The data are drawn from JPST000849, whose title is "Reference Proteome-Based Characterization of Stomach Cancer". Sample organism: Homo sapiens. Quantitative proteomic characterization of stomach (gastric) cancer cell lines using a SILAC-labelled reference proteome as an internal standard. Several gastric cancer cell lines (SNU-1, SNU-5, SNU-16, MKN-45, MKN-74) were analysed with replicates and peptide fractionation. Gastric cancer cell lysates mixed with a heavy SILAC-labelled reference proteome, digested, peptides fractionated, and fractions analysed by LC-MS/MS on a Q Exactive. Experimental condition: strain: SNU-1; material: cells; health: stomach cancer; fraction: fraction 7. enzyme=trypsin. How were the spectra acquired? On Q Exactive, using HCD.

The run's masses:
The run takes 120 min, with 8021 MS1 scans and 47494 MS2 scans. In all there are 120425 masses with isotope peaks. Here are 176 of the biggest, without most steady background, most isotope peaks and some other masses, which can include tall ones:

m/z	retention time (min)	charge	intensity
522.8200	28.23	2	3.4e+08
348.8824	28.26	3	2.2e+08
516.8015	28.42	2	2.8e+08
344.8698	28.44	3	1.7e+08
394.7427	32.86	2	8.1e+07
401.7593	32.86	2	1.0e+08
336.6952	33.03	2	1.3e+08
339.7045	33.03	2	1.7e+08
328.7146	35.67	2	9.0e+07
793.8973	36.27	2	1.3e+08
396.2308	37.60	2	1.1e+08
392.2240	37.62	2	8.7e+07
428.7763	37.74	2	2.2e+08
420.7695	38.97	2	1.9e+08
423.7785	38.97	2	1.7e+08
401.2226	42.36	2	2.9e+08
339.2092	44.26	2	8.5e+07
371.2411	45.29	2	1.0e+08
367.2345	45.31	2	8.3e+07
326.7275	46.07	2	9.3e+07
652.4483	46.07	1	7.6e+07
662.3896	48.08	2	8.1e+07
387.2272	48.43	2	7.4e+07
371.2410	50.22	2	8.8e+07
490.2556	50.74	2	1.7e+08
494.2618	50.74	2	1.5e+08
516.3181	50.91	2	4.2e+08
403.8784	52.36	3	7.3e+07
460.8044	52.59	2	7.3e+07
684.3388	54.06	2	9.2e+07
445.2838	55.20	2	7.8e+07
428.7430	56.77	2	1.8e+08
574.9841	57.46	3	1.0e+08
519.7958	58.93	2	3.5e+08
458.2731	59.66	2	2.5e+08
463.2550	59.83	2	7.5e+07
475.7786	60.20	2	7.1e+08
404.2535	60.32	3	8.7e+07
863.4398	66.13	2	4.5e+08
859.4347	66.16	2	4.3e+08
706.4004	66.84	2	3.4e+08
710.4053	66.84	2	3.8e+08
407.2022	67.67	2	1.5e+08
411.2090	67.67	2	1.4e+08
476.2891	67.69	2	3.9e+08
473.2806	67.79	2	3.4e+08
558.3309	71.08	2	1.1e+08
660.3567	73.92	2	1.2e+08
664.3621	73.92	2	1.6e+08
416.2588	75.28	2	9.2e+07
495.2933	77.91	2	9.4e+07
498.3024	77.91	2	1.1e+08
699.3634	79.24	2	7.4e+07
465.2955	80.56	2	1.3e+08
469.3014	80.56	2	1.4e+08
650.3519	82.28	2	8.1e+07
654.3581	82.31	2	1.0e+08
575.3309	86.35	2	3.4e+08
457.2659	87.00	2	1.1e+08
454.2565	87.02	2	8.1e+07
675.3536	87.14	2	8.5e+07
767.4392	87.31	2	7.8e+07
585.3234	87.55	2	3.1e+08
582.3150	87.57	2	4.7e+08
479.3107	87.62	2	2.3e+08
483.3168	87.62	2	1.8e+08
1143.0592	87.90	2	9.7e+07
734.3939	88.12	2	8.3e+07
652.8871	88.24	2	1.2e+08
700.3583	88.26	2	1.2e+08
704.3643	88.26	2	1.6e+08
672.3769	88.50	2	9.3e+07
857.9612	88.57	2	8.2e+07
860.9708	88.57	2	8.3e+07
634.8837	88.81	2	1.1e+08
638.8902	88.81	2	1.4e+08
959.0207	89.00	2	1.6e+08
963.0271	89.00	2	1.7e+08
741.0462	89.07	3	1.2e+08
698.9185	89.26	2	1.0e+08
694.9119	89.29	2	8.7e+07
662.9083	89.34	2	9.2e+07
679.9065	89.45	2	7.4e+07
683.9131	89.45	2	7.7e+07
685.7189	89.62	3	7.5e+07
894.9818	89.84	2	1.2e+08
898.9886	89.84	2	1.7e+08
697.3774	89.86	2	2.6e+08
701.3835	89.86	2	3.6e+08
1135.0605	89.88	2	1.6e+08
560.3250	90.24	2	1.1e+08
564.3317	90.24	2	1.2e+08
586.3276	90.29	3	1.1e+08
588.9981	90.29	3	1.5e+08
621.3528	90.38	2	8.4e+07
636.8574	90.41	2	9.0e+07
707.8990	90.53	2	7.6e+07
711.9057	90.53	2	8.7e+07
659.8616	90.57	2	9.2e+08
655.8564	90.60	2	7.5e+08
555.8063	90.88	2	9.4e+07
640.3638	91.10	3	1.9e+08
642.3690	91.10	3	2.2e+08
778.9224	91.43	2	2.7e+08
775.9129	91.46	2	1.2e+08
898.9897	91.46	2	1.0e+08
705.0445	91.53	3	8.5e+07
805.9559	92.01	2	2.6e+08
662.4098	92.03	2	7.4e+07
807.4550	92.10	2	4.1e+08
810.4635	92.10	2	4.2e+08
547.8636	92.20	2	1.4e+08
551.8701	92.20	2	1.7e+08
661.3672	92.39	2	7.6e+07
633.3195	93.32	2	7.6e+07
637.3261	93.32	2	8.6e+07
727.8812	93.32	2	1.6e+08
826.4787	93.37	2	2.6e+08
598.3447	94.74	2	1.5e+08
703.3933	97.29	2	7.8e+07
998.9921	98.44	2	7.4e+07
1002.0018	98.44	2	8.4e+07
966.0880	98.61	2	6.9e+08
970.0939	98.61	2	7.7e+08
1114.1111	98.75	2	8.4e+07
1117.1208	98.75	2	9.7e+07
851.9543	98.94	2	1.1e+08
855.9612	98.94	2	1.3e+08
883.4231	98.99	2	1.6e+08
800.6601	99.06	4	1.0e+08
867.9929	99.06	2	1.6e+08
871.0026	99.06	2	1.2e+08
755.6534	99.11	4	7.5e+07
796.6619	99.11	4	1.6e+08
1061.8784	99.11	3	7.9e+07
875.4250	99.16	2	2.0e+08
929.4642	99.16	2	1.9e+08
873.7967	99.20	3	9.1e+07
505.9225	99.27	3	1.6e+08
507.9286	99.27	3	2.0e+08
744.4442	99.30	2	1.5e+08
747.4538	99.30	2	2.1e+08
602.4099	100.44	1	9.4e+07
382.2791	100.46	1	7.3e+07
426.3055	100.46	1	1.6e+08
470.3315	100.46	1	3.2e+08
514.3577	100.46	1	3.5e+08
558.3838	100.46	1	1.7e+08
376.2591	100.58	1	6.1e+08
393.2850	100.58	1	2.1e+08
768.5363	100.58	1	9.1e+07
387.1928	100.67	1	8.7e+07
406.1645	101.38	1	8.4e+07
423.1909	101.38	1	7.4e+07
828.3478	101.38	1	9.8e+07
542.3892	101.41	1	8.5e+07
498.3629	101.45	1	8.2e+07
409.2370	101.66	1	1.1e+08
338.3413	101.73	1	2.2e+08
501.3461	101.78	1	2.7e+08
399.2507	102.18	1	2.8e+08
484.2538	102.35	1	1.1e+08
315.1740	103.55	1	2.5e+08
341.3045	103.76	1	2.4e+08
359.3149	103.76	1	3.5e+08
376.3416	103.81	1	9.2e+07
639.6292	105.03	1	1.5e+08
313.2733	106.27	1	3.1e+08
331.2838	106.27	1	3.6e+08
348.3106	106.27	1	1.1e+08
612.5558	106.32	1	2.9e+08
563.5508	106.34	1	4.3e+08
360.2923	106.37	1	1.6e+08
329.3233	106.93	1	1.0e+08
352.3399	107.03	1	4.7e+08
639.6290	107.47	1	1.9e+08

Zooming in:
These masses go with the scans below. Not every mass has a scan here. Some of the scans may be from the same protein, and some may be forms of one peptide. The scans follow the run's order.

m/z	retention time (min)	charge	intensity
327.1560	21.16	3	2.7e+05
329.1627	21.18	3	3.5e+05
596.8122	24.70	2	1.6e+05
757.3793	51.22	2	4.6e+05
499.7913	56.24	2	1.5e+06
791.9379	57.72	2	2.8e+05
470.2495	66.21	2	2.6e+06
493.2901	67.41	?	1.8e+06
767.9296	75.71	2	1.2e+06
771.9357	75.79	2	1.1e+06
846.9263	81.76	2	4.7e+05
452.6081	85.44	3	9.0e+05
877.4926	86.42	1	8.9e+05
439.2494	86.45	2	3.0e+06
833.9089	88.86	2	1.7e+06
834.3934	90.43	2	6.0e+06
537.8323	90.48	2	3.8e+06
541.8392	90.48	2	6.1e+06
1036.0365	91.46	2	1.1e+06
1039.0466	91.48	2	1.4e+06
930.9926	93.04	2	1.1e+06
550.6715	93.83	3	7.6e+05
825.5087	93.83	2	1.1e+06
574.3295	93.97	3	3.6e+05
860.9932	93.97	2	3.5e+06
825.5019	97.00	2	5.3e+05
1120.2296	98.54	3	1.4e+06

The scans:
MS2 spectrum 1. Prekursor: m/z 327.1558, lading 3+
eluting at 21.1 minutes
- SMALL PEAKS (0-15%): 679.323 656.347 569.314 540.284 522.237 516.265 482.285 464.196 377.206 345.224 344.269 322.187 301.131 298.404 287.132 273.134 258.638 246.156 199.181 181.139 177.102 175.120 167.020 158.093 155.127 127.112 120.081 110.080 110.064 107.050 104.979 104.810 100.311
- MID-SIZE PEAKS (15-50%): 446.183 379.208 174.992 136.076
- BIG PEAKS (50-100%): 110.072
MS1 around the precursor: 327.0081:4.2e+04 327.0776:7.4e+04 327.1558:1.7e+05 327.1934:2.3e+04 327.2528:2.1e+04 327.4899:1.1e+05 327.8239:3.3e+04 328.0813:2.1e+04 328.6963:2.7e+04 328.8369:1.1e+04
Suggested sequence: HYYHGFR, probability 99%
Source protein: Mitochondrial proton/calcium exchanger protein (LETM1, O95202)
Fragment assignments: 110.072 (imm. H) | 379.208 (y3) | 446.183 (b3-18) | 136.076 (imm. Y) | 301.131 (b2) | 175.120 (y1) | 120.081 (imm. F) | 273.134 (a2) | 258.638 (y4^2) | 516.265 (y4) | 464.196 (b3) | 322.187 (y2) | 679.323 (y5) | 158.093 (y1-17)

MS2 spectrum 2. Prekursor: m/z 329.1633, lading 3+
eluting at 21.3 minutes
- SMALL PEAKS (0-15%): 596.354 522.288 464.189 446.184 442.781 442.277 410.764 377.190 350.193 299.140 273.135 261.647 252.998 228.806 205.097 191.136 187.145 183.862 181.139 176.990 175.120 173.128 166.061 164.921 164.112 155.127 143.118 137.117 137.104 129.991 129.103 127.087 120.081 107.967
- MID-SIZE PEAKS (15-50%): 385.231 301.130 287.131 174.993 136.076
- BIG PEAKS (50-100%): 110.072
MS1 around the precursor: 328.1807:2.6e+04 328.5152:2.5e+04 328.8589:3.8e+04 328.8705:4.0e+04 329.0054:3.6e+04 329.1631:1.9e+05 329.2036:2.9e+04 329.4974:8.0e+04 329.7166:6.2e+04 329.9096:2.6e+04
Compared with scan 1, the neutral mass is about 6.02 Da heavier. The peaks in common include that scan's b2 and b3. Shifted by that mass, divided by the ion's charge: that scan's y1 to 181.139, y3 to 385.231, y4 to 522.288, y4^2 to 261.647.
Suggested sequence: HYYHGFR[Label:13C(6)], probability 90%
Source protein: Mitochondrial proton/calcium exchanger protein (LETM1, O95202)
Fragment assignments: 110.072 (imm. H) | 385.231 (y3) | 136.076 (imm. Y) | 301.130 (b2) | 446.184 (b3-18) | 181.139 (y1) | 261.647 (y4^2) | 273.135 (a2) | 120.081 (imm. F) | 522.288 (y4) | 464.189 (b3) | 164.112 (y1-17) | 205.097 (internal GF)

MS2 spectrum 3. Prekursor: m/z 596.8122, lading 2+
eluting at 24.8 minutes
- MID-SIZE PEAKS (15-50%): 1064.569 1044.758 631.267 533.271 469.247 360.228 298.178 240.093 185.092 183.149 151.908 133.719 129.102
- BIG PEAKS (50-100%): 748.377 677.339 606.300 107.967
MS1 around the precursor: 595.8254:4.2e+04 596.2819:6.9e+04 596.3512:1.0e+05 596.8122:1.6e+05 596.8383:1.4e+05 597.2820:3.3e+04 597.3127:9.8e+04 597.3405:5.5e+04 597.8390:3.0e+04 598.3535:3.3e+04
Suggested sequence: SPLFAAHGGSSR[Label:13C(6)], probability 99%
Source protein: Glutamine-dependent NAD(+) synthetase (NADSYN1, Q6IA69)
Fragment assignments: 748.377 (y8) | 677.339 (y7) | 606.300 (y6) | 469.247 (y5) | 185.092 (b2) | 298.178 (b3)

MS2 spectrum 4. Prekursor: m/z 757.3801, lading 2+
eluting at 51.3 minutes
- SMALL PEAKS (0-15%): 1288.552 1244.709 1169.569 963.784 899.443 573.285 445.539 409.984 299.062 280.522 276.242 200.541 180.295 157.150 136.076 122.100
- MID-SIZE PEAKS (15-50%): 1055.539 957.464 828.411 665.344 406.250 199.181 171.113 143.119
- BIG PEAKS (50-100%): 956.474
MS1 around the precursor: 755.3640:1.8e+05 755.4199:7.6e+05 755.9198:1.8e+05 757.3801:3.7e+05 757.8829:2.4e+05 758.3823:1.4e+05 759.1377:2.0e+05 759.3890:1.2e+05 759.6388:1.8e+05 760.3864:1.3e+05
Suggested sequence: AVSSNVGAYMQPGAR[Label:13C(6)], probability 99%
Source protein: Tuftelin-interacting protein 11 (TFIP11, Q9UBB9)
Fragment assignments: 956.474 (y9) | 828.411 (y7) | 406.250 (y4) | 171.113 (b2) | 1055.539 (y10) | 143.119 (a2) | 665.344 (y6) | 1169.569 (y11) | 899.443 (y8) | 136.076 (imm. Y)

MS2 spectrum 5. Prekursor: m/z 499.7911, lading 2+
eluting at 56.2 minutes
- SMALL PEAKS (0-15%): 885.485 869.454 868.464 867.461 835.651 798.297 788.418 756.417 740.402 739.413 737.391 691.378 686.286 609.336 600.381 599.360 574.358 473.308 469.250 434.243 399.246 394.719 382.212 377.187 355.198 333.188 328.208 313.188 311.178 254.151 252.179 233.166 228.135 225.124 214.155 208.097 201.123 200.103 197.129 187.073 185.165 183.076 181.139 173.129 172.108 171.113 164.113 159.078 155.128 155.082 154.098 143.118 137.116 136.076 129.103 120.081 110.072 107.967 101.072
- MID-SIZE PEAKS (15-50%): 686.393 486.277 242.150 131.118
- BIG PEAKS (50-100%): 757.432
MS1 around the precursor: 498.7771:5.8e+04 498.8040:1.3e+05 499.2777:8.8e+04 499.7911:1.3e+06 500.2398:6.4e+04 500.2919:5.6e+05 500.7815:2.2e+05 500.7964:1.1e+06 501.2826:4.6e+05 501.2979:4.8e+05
Suggested sequence: LQASISAFR[Label:13C(6)], probability 99%
Source protein: Inverted formin-2 (INF2, Q27J81)
Fragment assignments: 757.432 (y7) | 242.150 (b2) | 686.393 (y6) | 486.277 (y4) | 868.464 (y8-17) | 225.124 (b2-17) | 434.243 (y8-18^2) | 120.081 (imm. F) | 599.360 (y5) | 181.139 (y1) | 173.129 (internal SI-28) | 399.246 (y3) | 313.188 (b3) | 885.485 (y8) | 739.413 (y7-18) | 214.155 (a2) | 201.123 (internal SI) | 311.178 (y2-17) | 101.072 (imm. Q) | 328.208 (y2) | 382.212 (b4-18) | 164.113 (y1-17) | 172.108 (internal QA-28) | 740.402 (y7-17) | 469.250 (y4-17) | 159.078 (internal AS) | 200.103 (internal QA)

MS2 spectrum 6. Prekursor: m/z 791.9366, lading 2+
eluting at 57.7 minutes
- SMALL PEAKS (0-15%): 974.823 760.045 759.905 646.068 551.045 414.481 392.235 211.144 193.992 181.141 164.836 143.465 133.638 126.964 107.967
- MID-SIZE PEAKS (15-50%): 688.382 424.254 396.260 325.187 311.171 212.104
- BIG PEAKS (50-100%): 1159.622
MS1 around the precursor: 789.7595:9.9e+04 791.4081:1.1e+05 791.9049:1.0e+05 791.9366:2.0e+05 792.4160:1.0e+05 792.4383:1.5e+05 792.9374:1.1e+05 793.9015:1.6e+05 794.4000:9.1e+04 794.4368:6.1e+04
Suggested sequence: LPNVPSSSLPAQPNR[Label:13C(6)], probability 90%
Source protein: Charged multivesicular body protein 4c (CHMP4C, Q96CF2)
Fragment assignments: 1159.622 (y11) | 396.260 (a4) | 325.187 (b3) | 212.104 (internal PN) | 688.382 (y6) | 424.254 (b4) | 311.171 (internal PNV) | 392.235 (y3) | 211.144 (b2) | 181.141 (y1)

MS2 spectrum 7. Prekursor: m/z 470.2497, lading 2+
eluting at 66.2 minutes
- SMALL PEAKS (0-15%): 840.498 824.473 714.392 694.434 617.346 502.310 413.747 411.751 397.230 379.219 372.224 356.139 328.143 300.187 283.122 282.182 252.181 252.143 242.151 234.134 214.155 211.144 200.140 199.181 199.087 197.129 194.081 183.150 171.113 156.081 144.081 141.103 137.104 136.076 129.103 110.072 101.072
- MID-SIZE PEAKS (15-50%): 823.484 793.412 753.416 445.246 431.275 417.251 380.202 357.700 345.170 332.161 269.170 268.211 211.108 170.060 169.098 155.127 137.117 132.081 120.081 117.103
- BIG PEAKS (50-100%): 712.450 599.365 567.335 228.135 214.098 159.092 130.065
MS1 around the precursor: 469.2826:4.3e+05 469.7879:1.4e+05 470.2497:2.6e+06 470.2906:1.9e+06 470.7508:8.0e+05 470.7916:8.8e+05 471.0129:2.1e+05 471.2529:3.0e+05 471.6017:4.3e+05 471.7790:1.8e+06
Suggested sequence: WWGLQNK[Label:13C(6)15N(2)], probability 99%
Source protein: Phosphatidylinositol transfer protein alpha isoform (PITPNA, Q00169)
Fragment assignments: 159.092 (imm. W) | 567.335 (y5) | 137.117 (y1-18) | 269.170 (y2) | 753.416 (y6) | 155.127 (y1) | 345.170 (a2) | 380.202 (y3-17) | 101.072 (imm. Q) | 379.219 (y3-18) | 397.230 (y3) | 252.143 (y2-17)

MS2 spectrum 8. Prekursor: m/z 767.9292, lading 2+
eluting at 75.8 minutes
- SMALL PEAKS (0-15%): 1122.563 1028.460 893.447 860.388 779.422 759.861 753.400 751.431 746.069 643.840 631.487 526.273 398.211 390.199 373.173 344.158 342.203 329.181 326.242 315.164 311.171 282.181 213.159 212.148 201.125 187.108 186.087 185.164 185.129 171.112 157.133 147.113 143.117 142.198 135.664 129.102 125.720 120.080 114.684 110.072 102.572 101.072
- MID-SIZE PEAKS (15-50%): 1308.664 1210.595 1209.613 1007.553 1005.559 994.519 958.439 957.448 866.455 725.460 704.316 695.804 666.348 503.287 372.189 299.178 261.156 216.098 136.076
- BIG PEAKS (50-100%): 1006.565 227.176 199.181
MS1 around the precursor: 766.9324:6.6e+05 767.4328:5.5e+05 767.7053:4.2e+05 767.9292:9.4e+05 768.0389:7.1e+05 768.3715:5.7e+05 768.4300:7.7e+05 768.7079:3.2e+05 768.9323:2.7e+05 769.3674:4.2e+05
Suggested sequence: LLVSQGASIYIENK, probability 99%
Source protein: 26S proteasome non-ATPase regulatory subunit 10 (PSMD10, O75832)
Fragment assignments: 227.176 (b2) | 199.181 (a2) | 1209.613 (y11) | 994.519 (y9) | 503.287 (y4) | 666.348 (y5) | 136.076 (imm. Y) | 866.455 (y7) | 1308.664 (y12) | 261.156 (y2) | 216.098 (internal SQ) | 372.189 (y3-18) | 390.199 (y3) | 187.108 (internal VS) | 779.422 (y6) | 326.242 (b3) | 147.113 (y1) | 101.072 (imm. Q) | 373.173 (y3-17) | 1122.563 (y10) | 344.158 (internal SQGA) | 186.087 (internal QG) | 315.164 (internal VSQ) | 201.125 (internal SI) | 185.164 (internal LV-28) | 129.102 (y1-18) | 213.159 (internal LV) | 329.181 (internal GASI)

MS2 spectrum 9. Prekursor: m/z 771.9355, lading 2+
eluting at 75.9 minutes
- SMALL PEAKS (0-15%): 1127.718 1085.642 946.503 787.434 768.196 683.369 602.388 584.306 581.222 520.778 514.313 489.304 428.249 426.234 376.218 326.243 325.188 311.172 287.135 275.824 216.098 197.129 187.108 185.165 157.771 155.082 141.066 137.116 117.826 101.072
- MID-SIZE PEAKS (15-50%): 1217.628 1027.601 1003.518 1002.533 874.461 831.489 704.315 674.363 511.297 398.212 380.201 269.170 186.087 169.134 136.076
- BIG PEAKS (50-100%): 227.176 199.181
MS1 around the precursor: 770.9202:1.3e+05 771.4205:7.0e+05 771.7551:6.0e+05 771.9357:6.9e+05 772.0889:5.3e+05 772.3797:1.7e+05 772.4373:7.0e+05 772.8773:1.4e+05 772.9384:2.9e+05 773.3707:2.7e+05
Relative to scan 8, this peptide measures about 8.01 Da heavier. Recurring here: scan 8's b2 and b3. Moved by the same mass: that scan's y2 to 269.170, y3 to 398.212, y4 to 511.297, y5 to 674.363, y6 to 787.434.
Suggested sequence: LLVSQGASIYIENK[Label:13C(6)15N(2)], probability 99%
Source protein: 26S proteasome non-ATPase regulatory subunit 10 (PSMD10, O75832)
Fragment assignments: 227.176 (b2) | 199.181 (a2) | 1002.533 (y9) | 1217.628 (y11) | 674.363 (y5) | 269.170 (y2) | 136.076 (imm. Y) | 186.087 (internal QG) | 380.201 (y3-18) | 398.212 (y3) | 511.297 (y4) | 101.072 (imm. Q) | 216.098 (internal SQ) | 137.116 (y1-18) | 787.434 (y6) | 326.243 (b3) | 187.108 (internal VS) | 428.249 (internal LVSQ)

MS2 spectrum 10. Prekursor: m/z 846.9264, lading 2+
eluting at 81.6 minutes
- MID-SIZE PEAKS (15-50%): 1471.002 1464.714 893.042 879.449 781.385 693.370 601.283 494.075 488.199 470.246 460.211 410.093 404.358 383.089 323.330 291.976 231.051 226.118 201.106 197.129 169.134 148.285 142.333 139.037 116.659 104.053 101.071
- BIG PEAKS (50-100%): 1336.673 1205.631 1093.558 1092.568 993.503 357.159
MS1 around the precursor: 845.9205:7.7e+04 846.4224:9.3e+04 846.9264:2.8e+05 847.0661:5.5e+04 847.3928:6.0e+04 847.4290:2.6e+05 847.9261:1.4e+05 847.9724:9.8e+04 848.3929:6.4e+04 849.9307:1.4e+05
Suggested sequence: MPQMIVNWQQQQR[Label:13C(6)], probability 99%
Source protein: Large ribosomal subunit protein mL64 (GADD45GIP1, Q8TAE8)
Fragment assignments: 1092.568 (y8) | 357.159 (b3) | 993.503 (y7) | 1205.631 (y9) | 1336.673 (y10) | 101.071 (imm. Q) | 226.118 (internal PQ) | 879.449 (y6) | 693.370 (y5) | 601.283 (b5) | 488.199 (b4) | 470.246 (internal PQMI) | 104.053 (imm. M) | 201.106 (a2)

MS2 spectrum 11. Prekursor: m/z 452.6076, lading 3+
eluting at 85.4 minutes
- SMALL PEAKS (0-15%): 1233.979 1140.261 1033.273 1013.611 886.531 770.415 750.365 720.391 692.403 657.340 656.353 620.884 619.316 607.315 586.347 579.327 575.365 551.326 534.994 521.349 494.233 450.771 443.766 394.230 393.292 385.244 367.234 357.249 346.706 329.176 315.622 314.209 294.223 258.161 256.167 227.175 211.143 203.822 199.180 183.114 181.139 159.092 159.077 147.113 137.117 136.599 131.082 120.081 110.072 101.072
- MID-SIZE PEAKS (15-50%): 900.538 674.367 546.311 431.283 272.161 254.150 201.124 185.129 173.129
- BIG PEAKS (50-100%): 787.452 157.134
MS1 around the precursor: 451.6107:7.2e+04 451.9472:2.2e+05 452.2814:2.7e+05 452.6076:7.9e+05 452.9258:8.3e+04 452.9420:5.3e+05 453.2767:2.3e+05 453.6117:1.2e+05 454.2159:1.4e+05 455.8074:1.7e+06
Suggested sequence: ALASILLQDHIR[Label:13C(6)], probability 99%
Source protein: Atlastin-3 (ATL3, Q6DD88)
Fragment assignments: 157.134 (a2) | 787.452 (y6) | 674.367 (y5) | 185.129 (b2) | 900.538 (y7) | 254.150 (internal LAS-18) | 173.129 (internal SI-28) | 201.124 (internal SI) | 431.283 (y3) | 272.161 (internal LAS) | 546.311 (y4) | 181.139 (y1) | 199.180 (internal IL-28) | 394.230 (y6^2) | 294.223 (y2) | 450.771 (y7^2) | 227.175 (internal IL) | 385.244 (internal LASI) | 314.209 (internal SIL) | 110.072 (imm. H) | 159.077 (internal AS) | 657.340 (y5-17) | 131.082 (internal AS-28) | 586.347 (y10^2) | 494.233 (internal LQDH) | 101.072 (imm. Q) | 656.353 (y5-18) | 183.114 (internal SI-18) | 329.176 (y5-17^2) | 256.167 (b3)

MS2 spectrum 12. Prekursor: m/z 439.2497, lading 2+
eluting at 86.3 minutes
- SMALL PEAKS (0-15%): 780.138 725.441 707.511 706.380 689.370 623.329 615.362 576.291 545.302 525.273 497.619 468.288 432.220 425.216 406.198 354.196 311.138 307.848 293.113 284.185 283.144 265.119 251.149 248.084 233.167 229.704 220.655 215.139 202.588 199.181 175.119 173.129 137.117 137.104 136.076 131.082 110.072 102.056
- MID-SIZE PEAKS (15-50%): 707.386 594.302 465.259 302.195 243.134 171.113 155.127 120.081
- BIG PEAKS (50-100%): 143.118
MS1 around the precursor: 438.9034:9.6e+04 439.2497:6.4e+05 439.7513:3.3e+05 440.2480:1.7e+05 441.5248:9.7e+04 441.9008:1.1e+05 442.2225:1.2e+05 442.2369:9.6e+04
Suggested sequence: GLLEYFK[Label:13C(6)15N(2)], probability 99%
Source protein: Atlastin-3 (ATL3, Q6DD88)
Fragment assignments: 143.118 (a2) | 707.386 (y5) | 594.302 (y4) | 302.195 (y2) | 465.259 (y3) | 120.081 (imm. F) | 171.113 (b2) | 155.127 (y1) | 243.134 (internal LE) | 406.198 (internal LEY) | 137.117 (y1-18) | 136.076 (imm. Y) | 215.139 (internal LE-28) | 576.291 (y4-18) | 283.144 (internal YF-28) | 293.113 (internal EY) | 284.185 (y2-18) | 265.119 (internal EY-28) | 354.196 (y5^2) | 311.138 (internal YF) | 689.370 (y5-18) | 102.056 (imm. E)

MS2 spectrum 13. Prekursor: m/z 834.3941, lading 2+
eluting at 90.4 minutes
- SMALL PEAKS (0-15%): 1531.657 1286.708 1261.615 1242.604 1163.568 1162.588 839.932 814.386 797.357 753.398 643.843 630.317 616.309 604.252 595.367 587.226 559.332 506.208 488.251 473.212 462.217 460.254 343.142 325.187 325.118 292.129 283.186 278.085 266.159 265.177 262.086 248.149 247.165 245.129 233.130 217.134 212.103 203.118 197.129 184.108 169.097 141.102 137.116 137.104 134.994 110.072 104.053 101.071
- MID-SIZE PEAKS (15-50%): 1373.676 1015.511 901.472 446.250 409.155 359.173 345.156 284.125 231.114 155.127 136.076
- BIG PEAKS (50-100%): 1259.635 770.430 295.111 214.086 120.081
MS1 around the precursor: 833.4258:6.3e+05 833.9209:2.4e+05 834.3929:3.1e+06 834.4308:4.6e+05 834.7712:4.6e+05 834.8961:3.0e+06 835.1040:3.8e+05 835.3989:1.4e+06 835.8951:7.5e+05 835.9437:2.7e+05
Suggested sequence: FM[Oxidation]NPFNMPNLYQK[Label:13C(6)15N(2)], probability 99%
Source protein: Stress-induced-phosphoprotein 1 (STIP1, P31948)
Fragment assignments: 120.081 (imm. F) | 770.430 (y6) | 295.111 (b2) | 1259.635 (y10) | 901.472 (y7) | 409.155 (b3) | 345.156 (b3-64) | 1015.511 (y8) | 231.114 (b2-64) | 1373.676 (y11) | 155.127 (y1) | 446.250 (y3) | 136.076 (imm. Y) | 359.173 (internal NPF) | 212.103 (internal NP) | 266.159 (y2-17) | 1162.588 (y9) | 262.086 (internal M[Oxidation]N) | 325.187 (internal PNL) | 137.116 (y1-18) | 283.186 (y2) | 265.177 (y2-18) | 245.129 (internal PF) | 630.317 (y10^2) | 217.134 (internal PF-28) | 559.332 (y4) | 488.251 (internal PNLY) | 616.309 (internal PNLYQ) | 753.398 (y6-17) | 343.142 (internal NMP) | 292.129 (internal YQ) | 101.071 (imm. Q) | 473.212 (internal NPFN) | 1242.604 (y10-17) | 506.208 (b4) | 184.108 (internal NP-28) | 104.053 (imm. M)

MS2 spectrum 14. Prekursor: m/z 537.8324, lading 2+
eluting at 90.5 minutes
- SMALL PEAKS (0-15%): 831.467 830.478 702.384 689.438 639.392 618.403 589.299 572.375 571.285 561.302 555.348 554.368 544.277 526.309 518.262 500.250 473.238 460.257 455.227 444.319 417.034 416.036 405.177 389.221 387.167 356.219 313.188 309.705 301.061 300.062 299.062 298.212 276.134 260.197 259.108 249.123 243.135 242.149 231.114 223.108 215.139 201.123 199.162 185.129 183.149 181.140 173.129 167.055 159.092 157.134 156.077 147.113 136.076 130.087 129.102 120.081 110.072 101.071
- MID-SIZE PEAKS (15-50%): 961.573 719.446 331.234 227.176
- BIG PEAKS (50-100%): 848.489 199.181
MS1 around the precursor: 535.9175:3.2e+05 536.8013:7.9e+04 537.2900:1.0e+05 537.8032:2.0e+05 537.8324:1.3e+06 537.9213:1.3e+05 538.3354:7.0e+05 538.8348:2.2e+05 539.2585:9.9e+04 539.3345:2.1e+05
Suggested sequence: LLEFQLALK, probability 99%
Source protein: Stress-induced-phosphoprotein 1 (STIP1, P31948)
Fragment assignments: 199.181 (a2) | 848.489 (y7) | 227.176 (b2) | 719.446 (y6) | 331.234 (y3) | 961.573 (y8) | 120.081 (imm. F) | 387.167 (internal EFQ-18) | 444.319 (y4) | 405.177 (internal EFQ) | 147.113 (y1) | 276.134 (internal FQ) | 260.197 (y2) | 518.262 (internal LEFQ) | 830.478 (y7-18) | 101.071 (imm. Q) | 215.139 (internal LE-28) | 243.135 (internal LE) | 572.375 (y5) | 130.087 (y1-17) | 389.221 (internal FQL) | 129.102 (y1-18) | 555.348 (y5-17) | 313.188 (internal QLA) | 460.257 (internal FQLA) | 185.129 (internal LA) | 831.467 (y7-17) | 356.219 (b3) | 242.149 (internal QL) | 157.134 (internal LA-28) | 298.212 (internal LAL)

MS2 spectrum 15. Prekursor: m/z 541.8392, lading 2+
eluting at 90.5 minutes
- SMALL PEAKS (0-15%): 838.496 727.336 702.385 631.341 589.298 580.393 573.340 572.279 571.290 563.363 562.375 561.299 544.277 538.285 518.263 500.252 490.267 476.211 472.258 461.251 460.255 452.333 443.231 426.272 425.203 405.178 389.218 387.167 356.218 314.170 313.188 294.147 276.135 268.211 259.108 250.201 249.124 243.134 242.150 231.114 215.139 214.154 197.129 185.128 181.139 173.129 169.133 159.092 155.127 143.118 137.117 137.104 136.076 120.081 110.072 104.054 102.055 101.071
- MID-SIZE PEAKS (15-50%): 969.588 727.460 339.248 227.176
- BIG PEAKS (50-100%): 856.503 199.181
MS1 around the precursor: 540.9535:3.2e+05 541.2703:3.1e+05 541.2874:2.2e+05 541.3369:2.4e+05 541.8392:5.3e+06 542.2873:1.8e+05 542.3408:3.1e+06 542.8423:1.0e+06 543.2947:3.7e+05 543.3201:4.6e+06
Relative to scan 14, this peptide measures about 8.01 Da heavier. The peaks in common include scan 14's b2 and b3. Shifted by that mass: that scan's y1 to 155.127, y2 to 268.211, y3 to 339.248, y4 to 452.333, y5 to 580.393.
Suggested sequence: LLEFQLALK[Label:13C(6)15N(2)], probability 99%
Source protein: Stress-induced-phosphoprotein 1 (STIP1, P31948)
Fragment assignments: 199.181 (a2) | 856.503 (y7) | 227.176 (b2) | 727.460 (y6) | 969.588 (y8) | 339.248 (y3) | 387.167 (internal EFQ-18) | 405.178 (internal EFQ) | 452.333 (y4) | 120.081 (imm. F) | 155.127 (y1) | 268.211 (y2) | 276.135 (internal FQ) | 518.263 (internal LEFQ) | 243.134 (internal LE) | 101.071 (imm. Q) | 838.496 (y7-18) | 580.393 (y5) | 215.139 (internal LE-28) | 137.117 (y1-18) | 460.255 (internal FQLA) | 389.218 (internal FQL) | 242.150 (internal QL) | 563.363 (y5-17) | 356.218 (b3) | 313.188 (internal QLA) | 185.128 (internal LA) | 102.055 (imm. E) | 631.341 (b5) | 214.154 (internal QL-28) | 426.272 (internal QLAL) | 250.201 (y2-18)

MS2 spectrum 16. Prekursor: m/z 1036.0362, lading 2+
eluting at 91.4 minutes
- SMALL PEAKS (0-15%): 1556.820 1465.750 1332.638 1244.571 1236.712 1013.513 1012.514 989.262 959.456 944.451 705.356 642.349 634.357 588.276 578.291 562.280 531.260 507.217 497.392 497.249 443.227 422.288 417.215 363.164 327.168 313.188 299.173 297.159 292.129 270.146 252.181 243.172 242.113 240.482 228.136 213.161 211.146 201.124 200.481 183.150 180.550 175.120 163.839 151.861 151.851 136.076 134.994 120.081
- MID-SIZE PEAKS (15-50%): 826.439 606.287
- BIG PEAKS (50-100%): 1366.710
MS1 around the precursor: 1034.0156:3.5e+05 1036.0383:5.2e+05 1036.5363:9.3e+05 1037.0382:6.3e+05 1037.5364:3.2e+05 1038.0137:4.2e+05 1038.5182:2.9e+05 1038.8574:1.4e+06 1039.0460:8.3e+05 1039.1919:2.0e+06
Suggested sequence: YGAASGVVPGSLWPSPEQLR, probability 90%
Source protein: Large ribosomal subunit protein mL64 (GADD45GIP1, Q8TAE8)
Fragment assignments: 1366.710 (y12) | 826.439 (y7) | 606.287 (b7) | 136.076 (imm. Y) | 588.276 (b7-18) | 642.349 (y5) | 1013.513 (y8+i) | 1012.514 (y8) | 705.356 (b8) | 175.120 (y1) | 292.129 (b3) | 363.164 (b4) | 242.113 (internal PGS) | 578.291 (a7) | 507.217 (b6) | 201.124 (internal SL)

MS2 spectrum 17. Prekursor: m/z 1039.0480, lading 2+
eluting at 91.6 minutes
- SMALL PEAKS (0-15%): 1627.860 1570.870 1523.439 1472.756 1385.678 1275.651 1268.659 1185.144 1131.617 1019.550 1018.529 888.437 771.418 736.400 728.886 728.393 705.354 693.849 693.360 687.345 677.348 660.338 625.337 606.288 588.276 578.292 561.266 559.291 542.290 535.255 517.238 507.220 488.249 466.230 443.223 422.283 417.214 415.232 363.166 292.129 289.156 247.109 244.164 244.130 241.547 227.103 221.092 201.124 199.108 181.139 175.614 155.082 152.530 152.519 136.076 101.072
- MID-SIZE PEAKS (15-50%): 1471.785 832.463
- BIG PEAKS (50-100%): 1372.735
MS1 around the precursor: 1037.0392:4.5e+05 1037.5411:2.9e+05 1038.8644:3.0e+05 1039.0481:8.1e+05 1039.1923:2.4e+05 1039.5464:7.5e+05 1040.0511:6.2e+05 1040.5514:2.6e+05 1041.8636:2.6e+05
Relative to scan 16, this peptide measures about 6.02 Da heavier. Recurring here: that scan's b3, b4, b6, b7 and b8. Shifted by that mass: that scan's y1 to 181.139, y7 to 832.463, y8 to 1018.529, y12 to 1372.735.
Suggested sequence: YGAASGVVPGSLWPSPEQLR[Label:13C(6)], probability 99%
Source protein: Large ribosomal subunit protein mL64 (GADD45GIP1, Q8TAE8)
Fragment assignments: 1372.735 (y12) | 832.463 (y7) | 1471.785 (y13) | 606.288 (b7) | 578.292 (a7) | 1018.529 (y8) | 705.354 (b8) | 292.129 (b3) | 136.076 (imm. Y) | 588.276 (b7-18) | 687.345 (b8-18) | 181.139 (y1) | 507.220 (b6) | 1131.617 (y9) | 221.092 (b2) | 363.166 (b4) | 199.108 (internal PE-28) | 736.400 (y13^2) | 422.283 (y3) | 155.082 (internal PG) | 1570.870 (y14) | 244.130 (internal SGV) | 227.103 (internal PE) | 201.124 (internal SL) | 101.072 (imm. Q)

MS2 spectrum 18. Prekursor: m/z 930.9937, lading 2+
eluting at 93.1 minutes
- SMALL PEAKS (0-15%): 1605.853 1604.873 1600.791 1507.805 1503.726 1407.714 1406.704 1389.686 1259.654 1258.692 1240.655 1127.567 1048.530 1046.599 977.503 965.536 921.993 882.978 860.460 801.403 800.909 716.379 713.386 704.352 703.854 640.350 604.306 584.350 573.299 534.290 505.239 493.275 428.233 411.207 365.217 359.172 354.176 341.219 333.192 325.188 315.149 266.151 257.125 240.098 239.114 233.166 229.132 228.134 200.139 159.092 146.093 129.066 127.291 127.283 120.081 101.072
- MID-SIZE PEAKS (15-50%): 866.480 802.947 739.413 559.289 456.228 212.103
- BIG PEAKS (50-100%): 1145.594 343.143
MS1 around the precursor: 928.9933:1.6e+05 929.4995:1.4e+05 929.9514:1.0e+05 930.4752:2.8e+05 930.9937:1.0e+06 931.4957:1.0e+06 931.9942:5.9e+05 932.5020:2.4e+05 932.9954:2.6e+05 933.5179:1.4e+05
Suggested sequence: LFPNMLPSTFETQSLK[Label:13C(6)15N(2)], probability 55% / none of these, probability 45%
Source protein: Mitochondrial proton/calcium exchanger protein (LETM1, O95202), if the peptide is right
Fragment assignments: 1145.594 (y10) | 343.143 (internal PNM) | 456.228 (internal PNML) | 120.081 (imm. F) | 1258.692 (y11) | 233.166 (a2) | 1127.567 (y10-18) | 584.350 (y5) | 1600.791 (y14) | 101.072 (imm. Q) | 573.299 (y10^2) | 860.460 (y7) | 1240.655 (y11-18) | 359.172 (internal FPN) | 1048.530 (y9) | 800.909 (y14^2) | 921.993 (precursor-18^2) | 713.386 (y6) | 716.379 (b6)

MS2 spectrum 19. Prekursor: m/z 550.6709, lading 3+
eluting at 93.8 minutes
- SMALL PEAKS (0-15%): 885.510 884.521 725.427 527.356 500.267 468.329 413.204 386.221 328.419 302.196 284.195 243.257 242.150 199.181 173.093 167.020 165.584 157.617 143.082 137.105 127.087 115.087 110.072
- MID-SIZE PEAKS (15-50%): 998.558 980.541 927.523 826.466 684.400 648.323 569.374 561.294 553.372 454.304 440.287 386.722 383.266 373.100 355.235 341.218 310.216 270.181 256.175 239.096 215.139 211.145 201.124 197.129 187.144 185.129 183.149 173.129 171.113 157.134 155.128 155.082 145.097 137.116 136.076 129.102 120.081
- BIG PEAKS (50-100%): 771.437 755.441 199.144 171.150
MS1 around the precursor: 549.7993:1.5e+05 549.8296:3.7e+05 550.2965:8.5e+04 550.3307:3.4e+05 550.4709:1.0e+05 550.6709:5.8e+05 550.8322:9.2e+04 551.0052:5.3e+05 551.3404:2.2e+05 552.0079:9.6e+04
Suggested sequence: VVALIGVATAADTLVTK[Label:13C(6)15N(2)], probability 99%
Source protein: Palmitoyl-protein thioesterase ABHD10, mitochondrial (ABHD10, Q9NUJ1)
Fragment assignments: 171.150 (a2) | 199.144 (b2) | 755.441 (y7) | 684.400 (y6) | 256.175 (y2) | 826.466 (y8) | 270.181 (b3) | 569.374 (y5) | 980.541 (y10-18) | 137.116 (y1-18) | 383.266 (b4) | 927.523 (y9) | 155.128 (y1) | 553.372 (b6) | 355.235 (internal ALIG) | 341.218 (internal IGVA) | 998.558 (y10) | 284.195 (internal VAL) | 468.329 (y4)

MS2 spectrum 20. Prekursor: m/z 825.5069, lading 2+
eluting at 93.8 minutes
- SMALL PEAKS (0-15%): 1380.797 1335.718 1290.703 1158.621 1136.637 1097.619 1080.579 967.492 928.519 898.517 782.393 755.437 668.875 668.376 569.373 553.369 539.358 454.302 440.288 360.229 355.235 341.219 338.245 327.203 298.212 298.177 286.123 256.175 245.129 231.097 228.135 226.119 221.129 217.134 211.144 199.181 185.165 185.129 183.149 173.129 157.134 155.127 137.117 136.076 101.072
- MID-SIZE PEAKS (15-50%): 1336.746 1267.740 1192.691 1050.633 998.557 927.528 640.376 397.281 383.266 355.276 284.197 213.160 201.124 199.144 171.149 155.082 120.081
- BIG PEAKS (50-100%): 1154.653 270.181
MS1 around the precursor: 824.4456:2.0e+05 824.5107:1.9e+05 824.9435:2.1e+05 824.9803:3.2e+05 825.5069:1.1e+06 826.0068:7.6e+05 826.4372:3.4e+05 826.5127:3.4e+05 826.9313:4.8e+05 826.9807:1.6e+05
The same neutral mass as scan 19, at another charge and at about the same time. Recurring here: that scan's b4, b6, y1, y2, y5, y7, y9 and y10.
Suggested sequence: VVALIGVATAADTLVTK[Label:13C(6)15N(2)], probability 90%
Source protein: Palmitoyl-protein thioesterase ABHD10, mitochondrial (ABHD10, Q9NUJ1)
Fragment assignments: 270.181 (b3) | 1154.653 (y12) | 383.266 (b4) | 199.144 (b2) | 998.557 (y10) | 213.160 (internal LV) | 927.528 (y9) | 1267.740 (y13) | 201.124 (internal VT) | 284.197 (internal VAL) | 171.149 (a2) | 397.281 (internal VALI) | 755.437 (y7) | 569.373 (y5) | 256.175 (y2) | 298.212 (internal ALI) | 1097.619 (y11) | 185.129 (internal AL) | 185.165 (internal LV-28) | 173.129 (internal VT-28) | 553.369 (b6) | 228.135 (internal GVA) | 341.219 (internal IGVA) | 155.127 (y1) | 157.134 (internal AL-28) | 355.235 (internal ALIG) | 137.117 (y1-18) | 1136.637 (y12-18)

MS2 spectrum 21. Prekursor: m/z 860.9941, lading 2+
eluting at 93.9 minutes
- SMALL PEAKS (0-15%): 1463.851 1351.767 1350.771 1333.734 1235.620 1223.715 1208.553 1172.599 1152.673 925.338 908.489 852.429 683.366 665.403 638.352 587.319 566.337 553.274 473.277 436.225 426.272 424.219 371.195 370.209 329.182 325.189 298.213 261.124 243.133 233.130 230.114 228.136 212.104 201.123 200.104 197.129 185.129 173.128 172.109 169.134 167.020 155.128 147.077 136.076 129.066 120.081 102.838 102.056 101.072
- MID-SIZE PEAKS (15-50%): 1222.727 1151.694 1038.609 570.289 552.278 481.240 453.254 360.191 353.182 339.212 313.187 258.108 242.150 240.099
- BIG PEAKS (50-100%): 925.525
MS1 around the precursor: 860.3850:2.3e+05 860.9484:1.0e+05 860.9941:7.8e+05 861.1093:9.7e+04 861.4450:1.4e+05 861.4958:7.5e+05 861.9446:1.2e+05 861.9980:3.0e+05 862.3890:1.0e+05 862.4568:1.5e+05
Suggested sequence: EQLQALIPYVLNPSK[Label:13C(6)15N(2)], probability 99%
Source protein: Atlastin-3 (ATL3, Q6DD88)
Fragment assignments: 925.525 (y8) | 258.108 (b2) | 552.278 (b5-18) | 240.099 (b2-18) | 1038.609 (y9) | 353.182 (b3-18) | 1151.694 (y10) | 242.150 (internal QL) | 481.240 (b4-18) | 453.254 (y4) | 339.212 (y3) | 313.187 (internal LQA) | 570.289 (b5) | 360.191 (internal PYV) | 1222.727 (y11) | 473.277 (internal IPYV) | 587.319 (internal PYVLN) | 683.366 (b6) | 325.189 (internal LNP) | 101.072 (imm. Q) | 426.272 (internal LQAL) | 566.337 (y5) | 371.195 (b3) | 261.124 (internal PY) | 908.489 (y8-17) | 102.056 (a1) | 1351.767 (y12+i) | 136.076 (imm. Y) | 370.209 (internal QLQ) | 665.403 (y6) | 200.104 (internal QA) | 1463.851 (y13) | 212.104 (internal NP) | 1350.771 (y12) | 155.128 (y1) | 228.136 (internal LN) | 185.129 (internal AL) | 233.130 (internal PY-28) | 230.114 (a2) | 298.213 (internal ALI) | 436.225 (y4-17) | 172.109 (internal QA-28)

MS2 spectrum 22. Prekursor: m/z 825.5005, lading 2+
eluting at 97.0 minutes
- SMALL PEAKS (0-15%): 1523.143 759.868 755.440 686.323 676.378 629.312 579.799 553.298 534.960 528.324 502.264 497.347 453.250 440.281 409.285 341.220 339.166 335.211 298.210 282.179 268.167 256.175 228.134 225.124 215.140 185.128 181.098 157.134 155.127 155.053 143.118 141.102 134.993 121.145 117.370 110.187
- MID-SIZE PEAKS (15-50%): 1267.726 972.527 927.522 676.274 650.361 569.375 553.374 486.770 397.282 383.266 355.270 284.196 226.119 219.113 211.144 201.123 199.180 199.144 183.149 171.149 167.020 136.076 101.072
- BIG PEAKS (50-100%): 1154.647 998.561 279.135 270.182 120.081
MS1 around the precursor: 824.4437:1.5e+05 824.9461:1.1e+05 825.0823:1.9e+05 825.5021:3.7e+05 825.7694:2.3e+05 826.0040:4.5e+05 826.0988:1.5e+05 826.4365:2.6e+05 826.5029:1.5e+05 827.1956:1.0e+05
The same neutral mass as scan 19, at another charge, but 3 min later. Shared peaks include scan 19's b4, b6, y1, y2, y5, y7, y9 and y10.
Suggested sequence: VVALIGVATAADTLVTK[Label:13C(6)15N(2)], probability 99%
Source protein: Palmitoyl-protein thioesterase ABHD10, mitochondrial (ABHD10, Q9NUJ1)
Fragment assignments: 270.182 (b3) | 1154.647 (y12) | 998.561 (y10) | 199.144 (b2) | 383.266 (b4) | 355.270 (a4) | 397.282 (internal VALI) | 1267.726 (y13) | 927.522 (y9) | 553.374 (b6) | 569.375 (y5) | 284.196 (internal VAL) | 171.149 (a2) | 755.440 (y7) | 298.210 (internal ALI) | 256.175 (y2) | 341.220 (internal IGVA) | 155.127 (y1) | 228.134 (internal GVA)

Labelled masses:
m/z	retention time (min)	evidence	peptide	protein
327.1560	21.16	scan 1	HYYHGFR	LETM1
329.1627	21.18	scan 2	HYYHGFR[Label:13C(6)]	LETM1
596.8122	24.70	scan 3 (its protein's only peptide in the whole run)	SPLFAAHGGSSR[Label:13C(6)]	NADSYN1 (rests on one peptide)
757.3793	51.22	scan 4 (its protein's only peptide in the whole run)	AVSSNVGAYMQPGAR[Label:13C(6)]	TFIP11 (rests on one peptide)
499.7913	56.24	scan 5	LQASISAFR[Label:13C(6)]	INF2
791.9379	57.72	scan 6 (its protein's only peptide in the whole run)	LPNVPSSSLPAQPNR[Label:13C(6)]	CHMP4C (rests on one peptide)
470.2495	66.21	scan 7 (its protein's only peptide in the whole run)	WWGLQNK[Label:13C(6)15N(2)]	PITPNA (rests on one peptide)
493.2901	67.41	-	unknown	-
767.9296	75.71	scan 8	LLVSQGASIYIENK	PSMD10
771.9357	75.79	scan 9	LLVSQGASIYIENK[Label:13C(6)15N(2)]	PSMD10
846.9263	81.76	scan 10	MPQMIVNWQQQQR[Label:13C(6)]	GADD45GIP1
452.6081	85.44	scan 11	ALASILLQDHIR[Label:13C(6)]	ATL3
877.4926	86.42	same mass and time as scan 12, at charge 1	GLLEYFK[Label:13C(6)15N(2)]	ATL3
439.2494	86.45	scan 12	GLLEYFK[Label:13C(6)15N(2)]	ATL3
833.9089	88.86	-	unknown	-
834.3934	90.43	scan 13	FM[Oxidation]NPFNMPNLYQK[Label:13C(6)15N(2)]	STIP1
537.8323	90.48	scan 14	LLEFQLALK	STIP1
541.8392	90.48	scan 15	LLEFQLALK[Label:13C(6)15N(2)]	STIP1
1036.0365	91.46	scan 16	YGAASGVVPGSLWPSPEQLR	GADD45GIP1
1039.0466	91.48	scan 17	YGAASGVVPGSLWPSPEQLR[Label:13C(6)]	GADD45GIP1
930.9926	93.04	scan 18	LFPNMLPSTFETQSLK[Label:13C(6)15N(2)] (uncertain)	LETM1, if the peptide is right
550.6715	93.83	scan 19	VVALIGVATAADTLVTK[Label:13C(6)15N(2)]	ABHD10
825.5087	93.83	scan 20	VVALIGVATAADTLVTK[Label:13C(6)15N(2)]	ABHD10
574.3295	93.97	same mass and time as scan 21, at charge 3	EQLQALIPYVLNPSK[Label:13C(6)15N(2)]	ATL3
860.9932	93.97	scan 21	EQLQALIPYVLNPSK[Label:13C(6)15N(2)]	ATL3
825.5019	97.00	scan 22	VVALIGVATAADTLVTK[Label:13C(6)15N(2)]	ABHD10
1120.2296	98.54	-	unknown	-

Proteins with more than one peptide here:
- Scans 10, 16 and 17: 2 peptides of Large ribosomal subunit protein mL64 (GADD45GIP1, Q8TAE8). These scans cover residues 64-83 and 128-140 of its 222 residues.
- Scans 11, 12 and 21: 3 peptides of Atlastin-3 (ATL3, Q6DD88). These scans cover residues 45-56, 291-305 and 320-326 of its 541 residues.
- Scans 13, 14 and 15: 2 peptides of Stress-induced-phosphoprotein 1 (STIP1, P31948). These scans cover residues 124-136 and 407-415 of its 543 residues.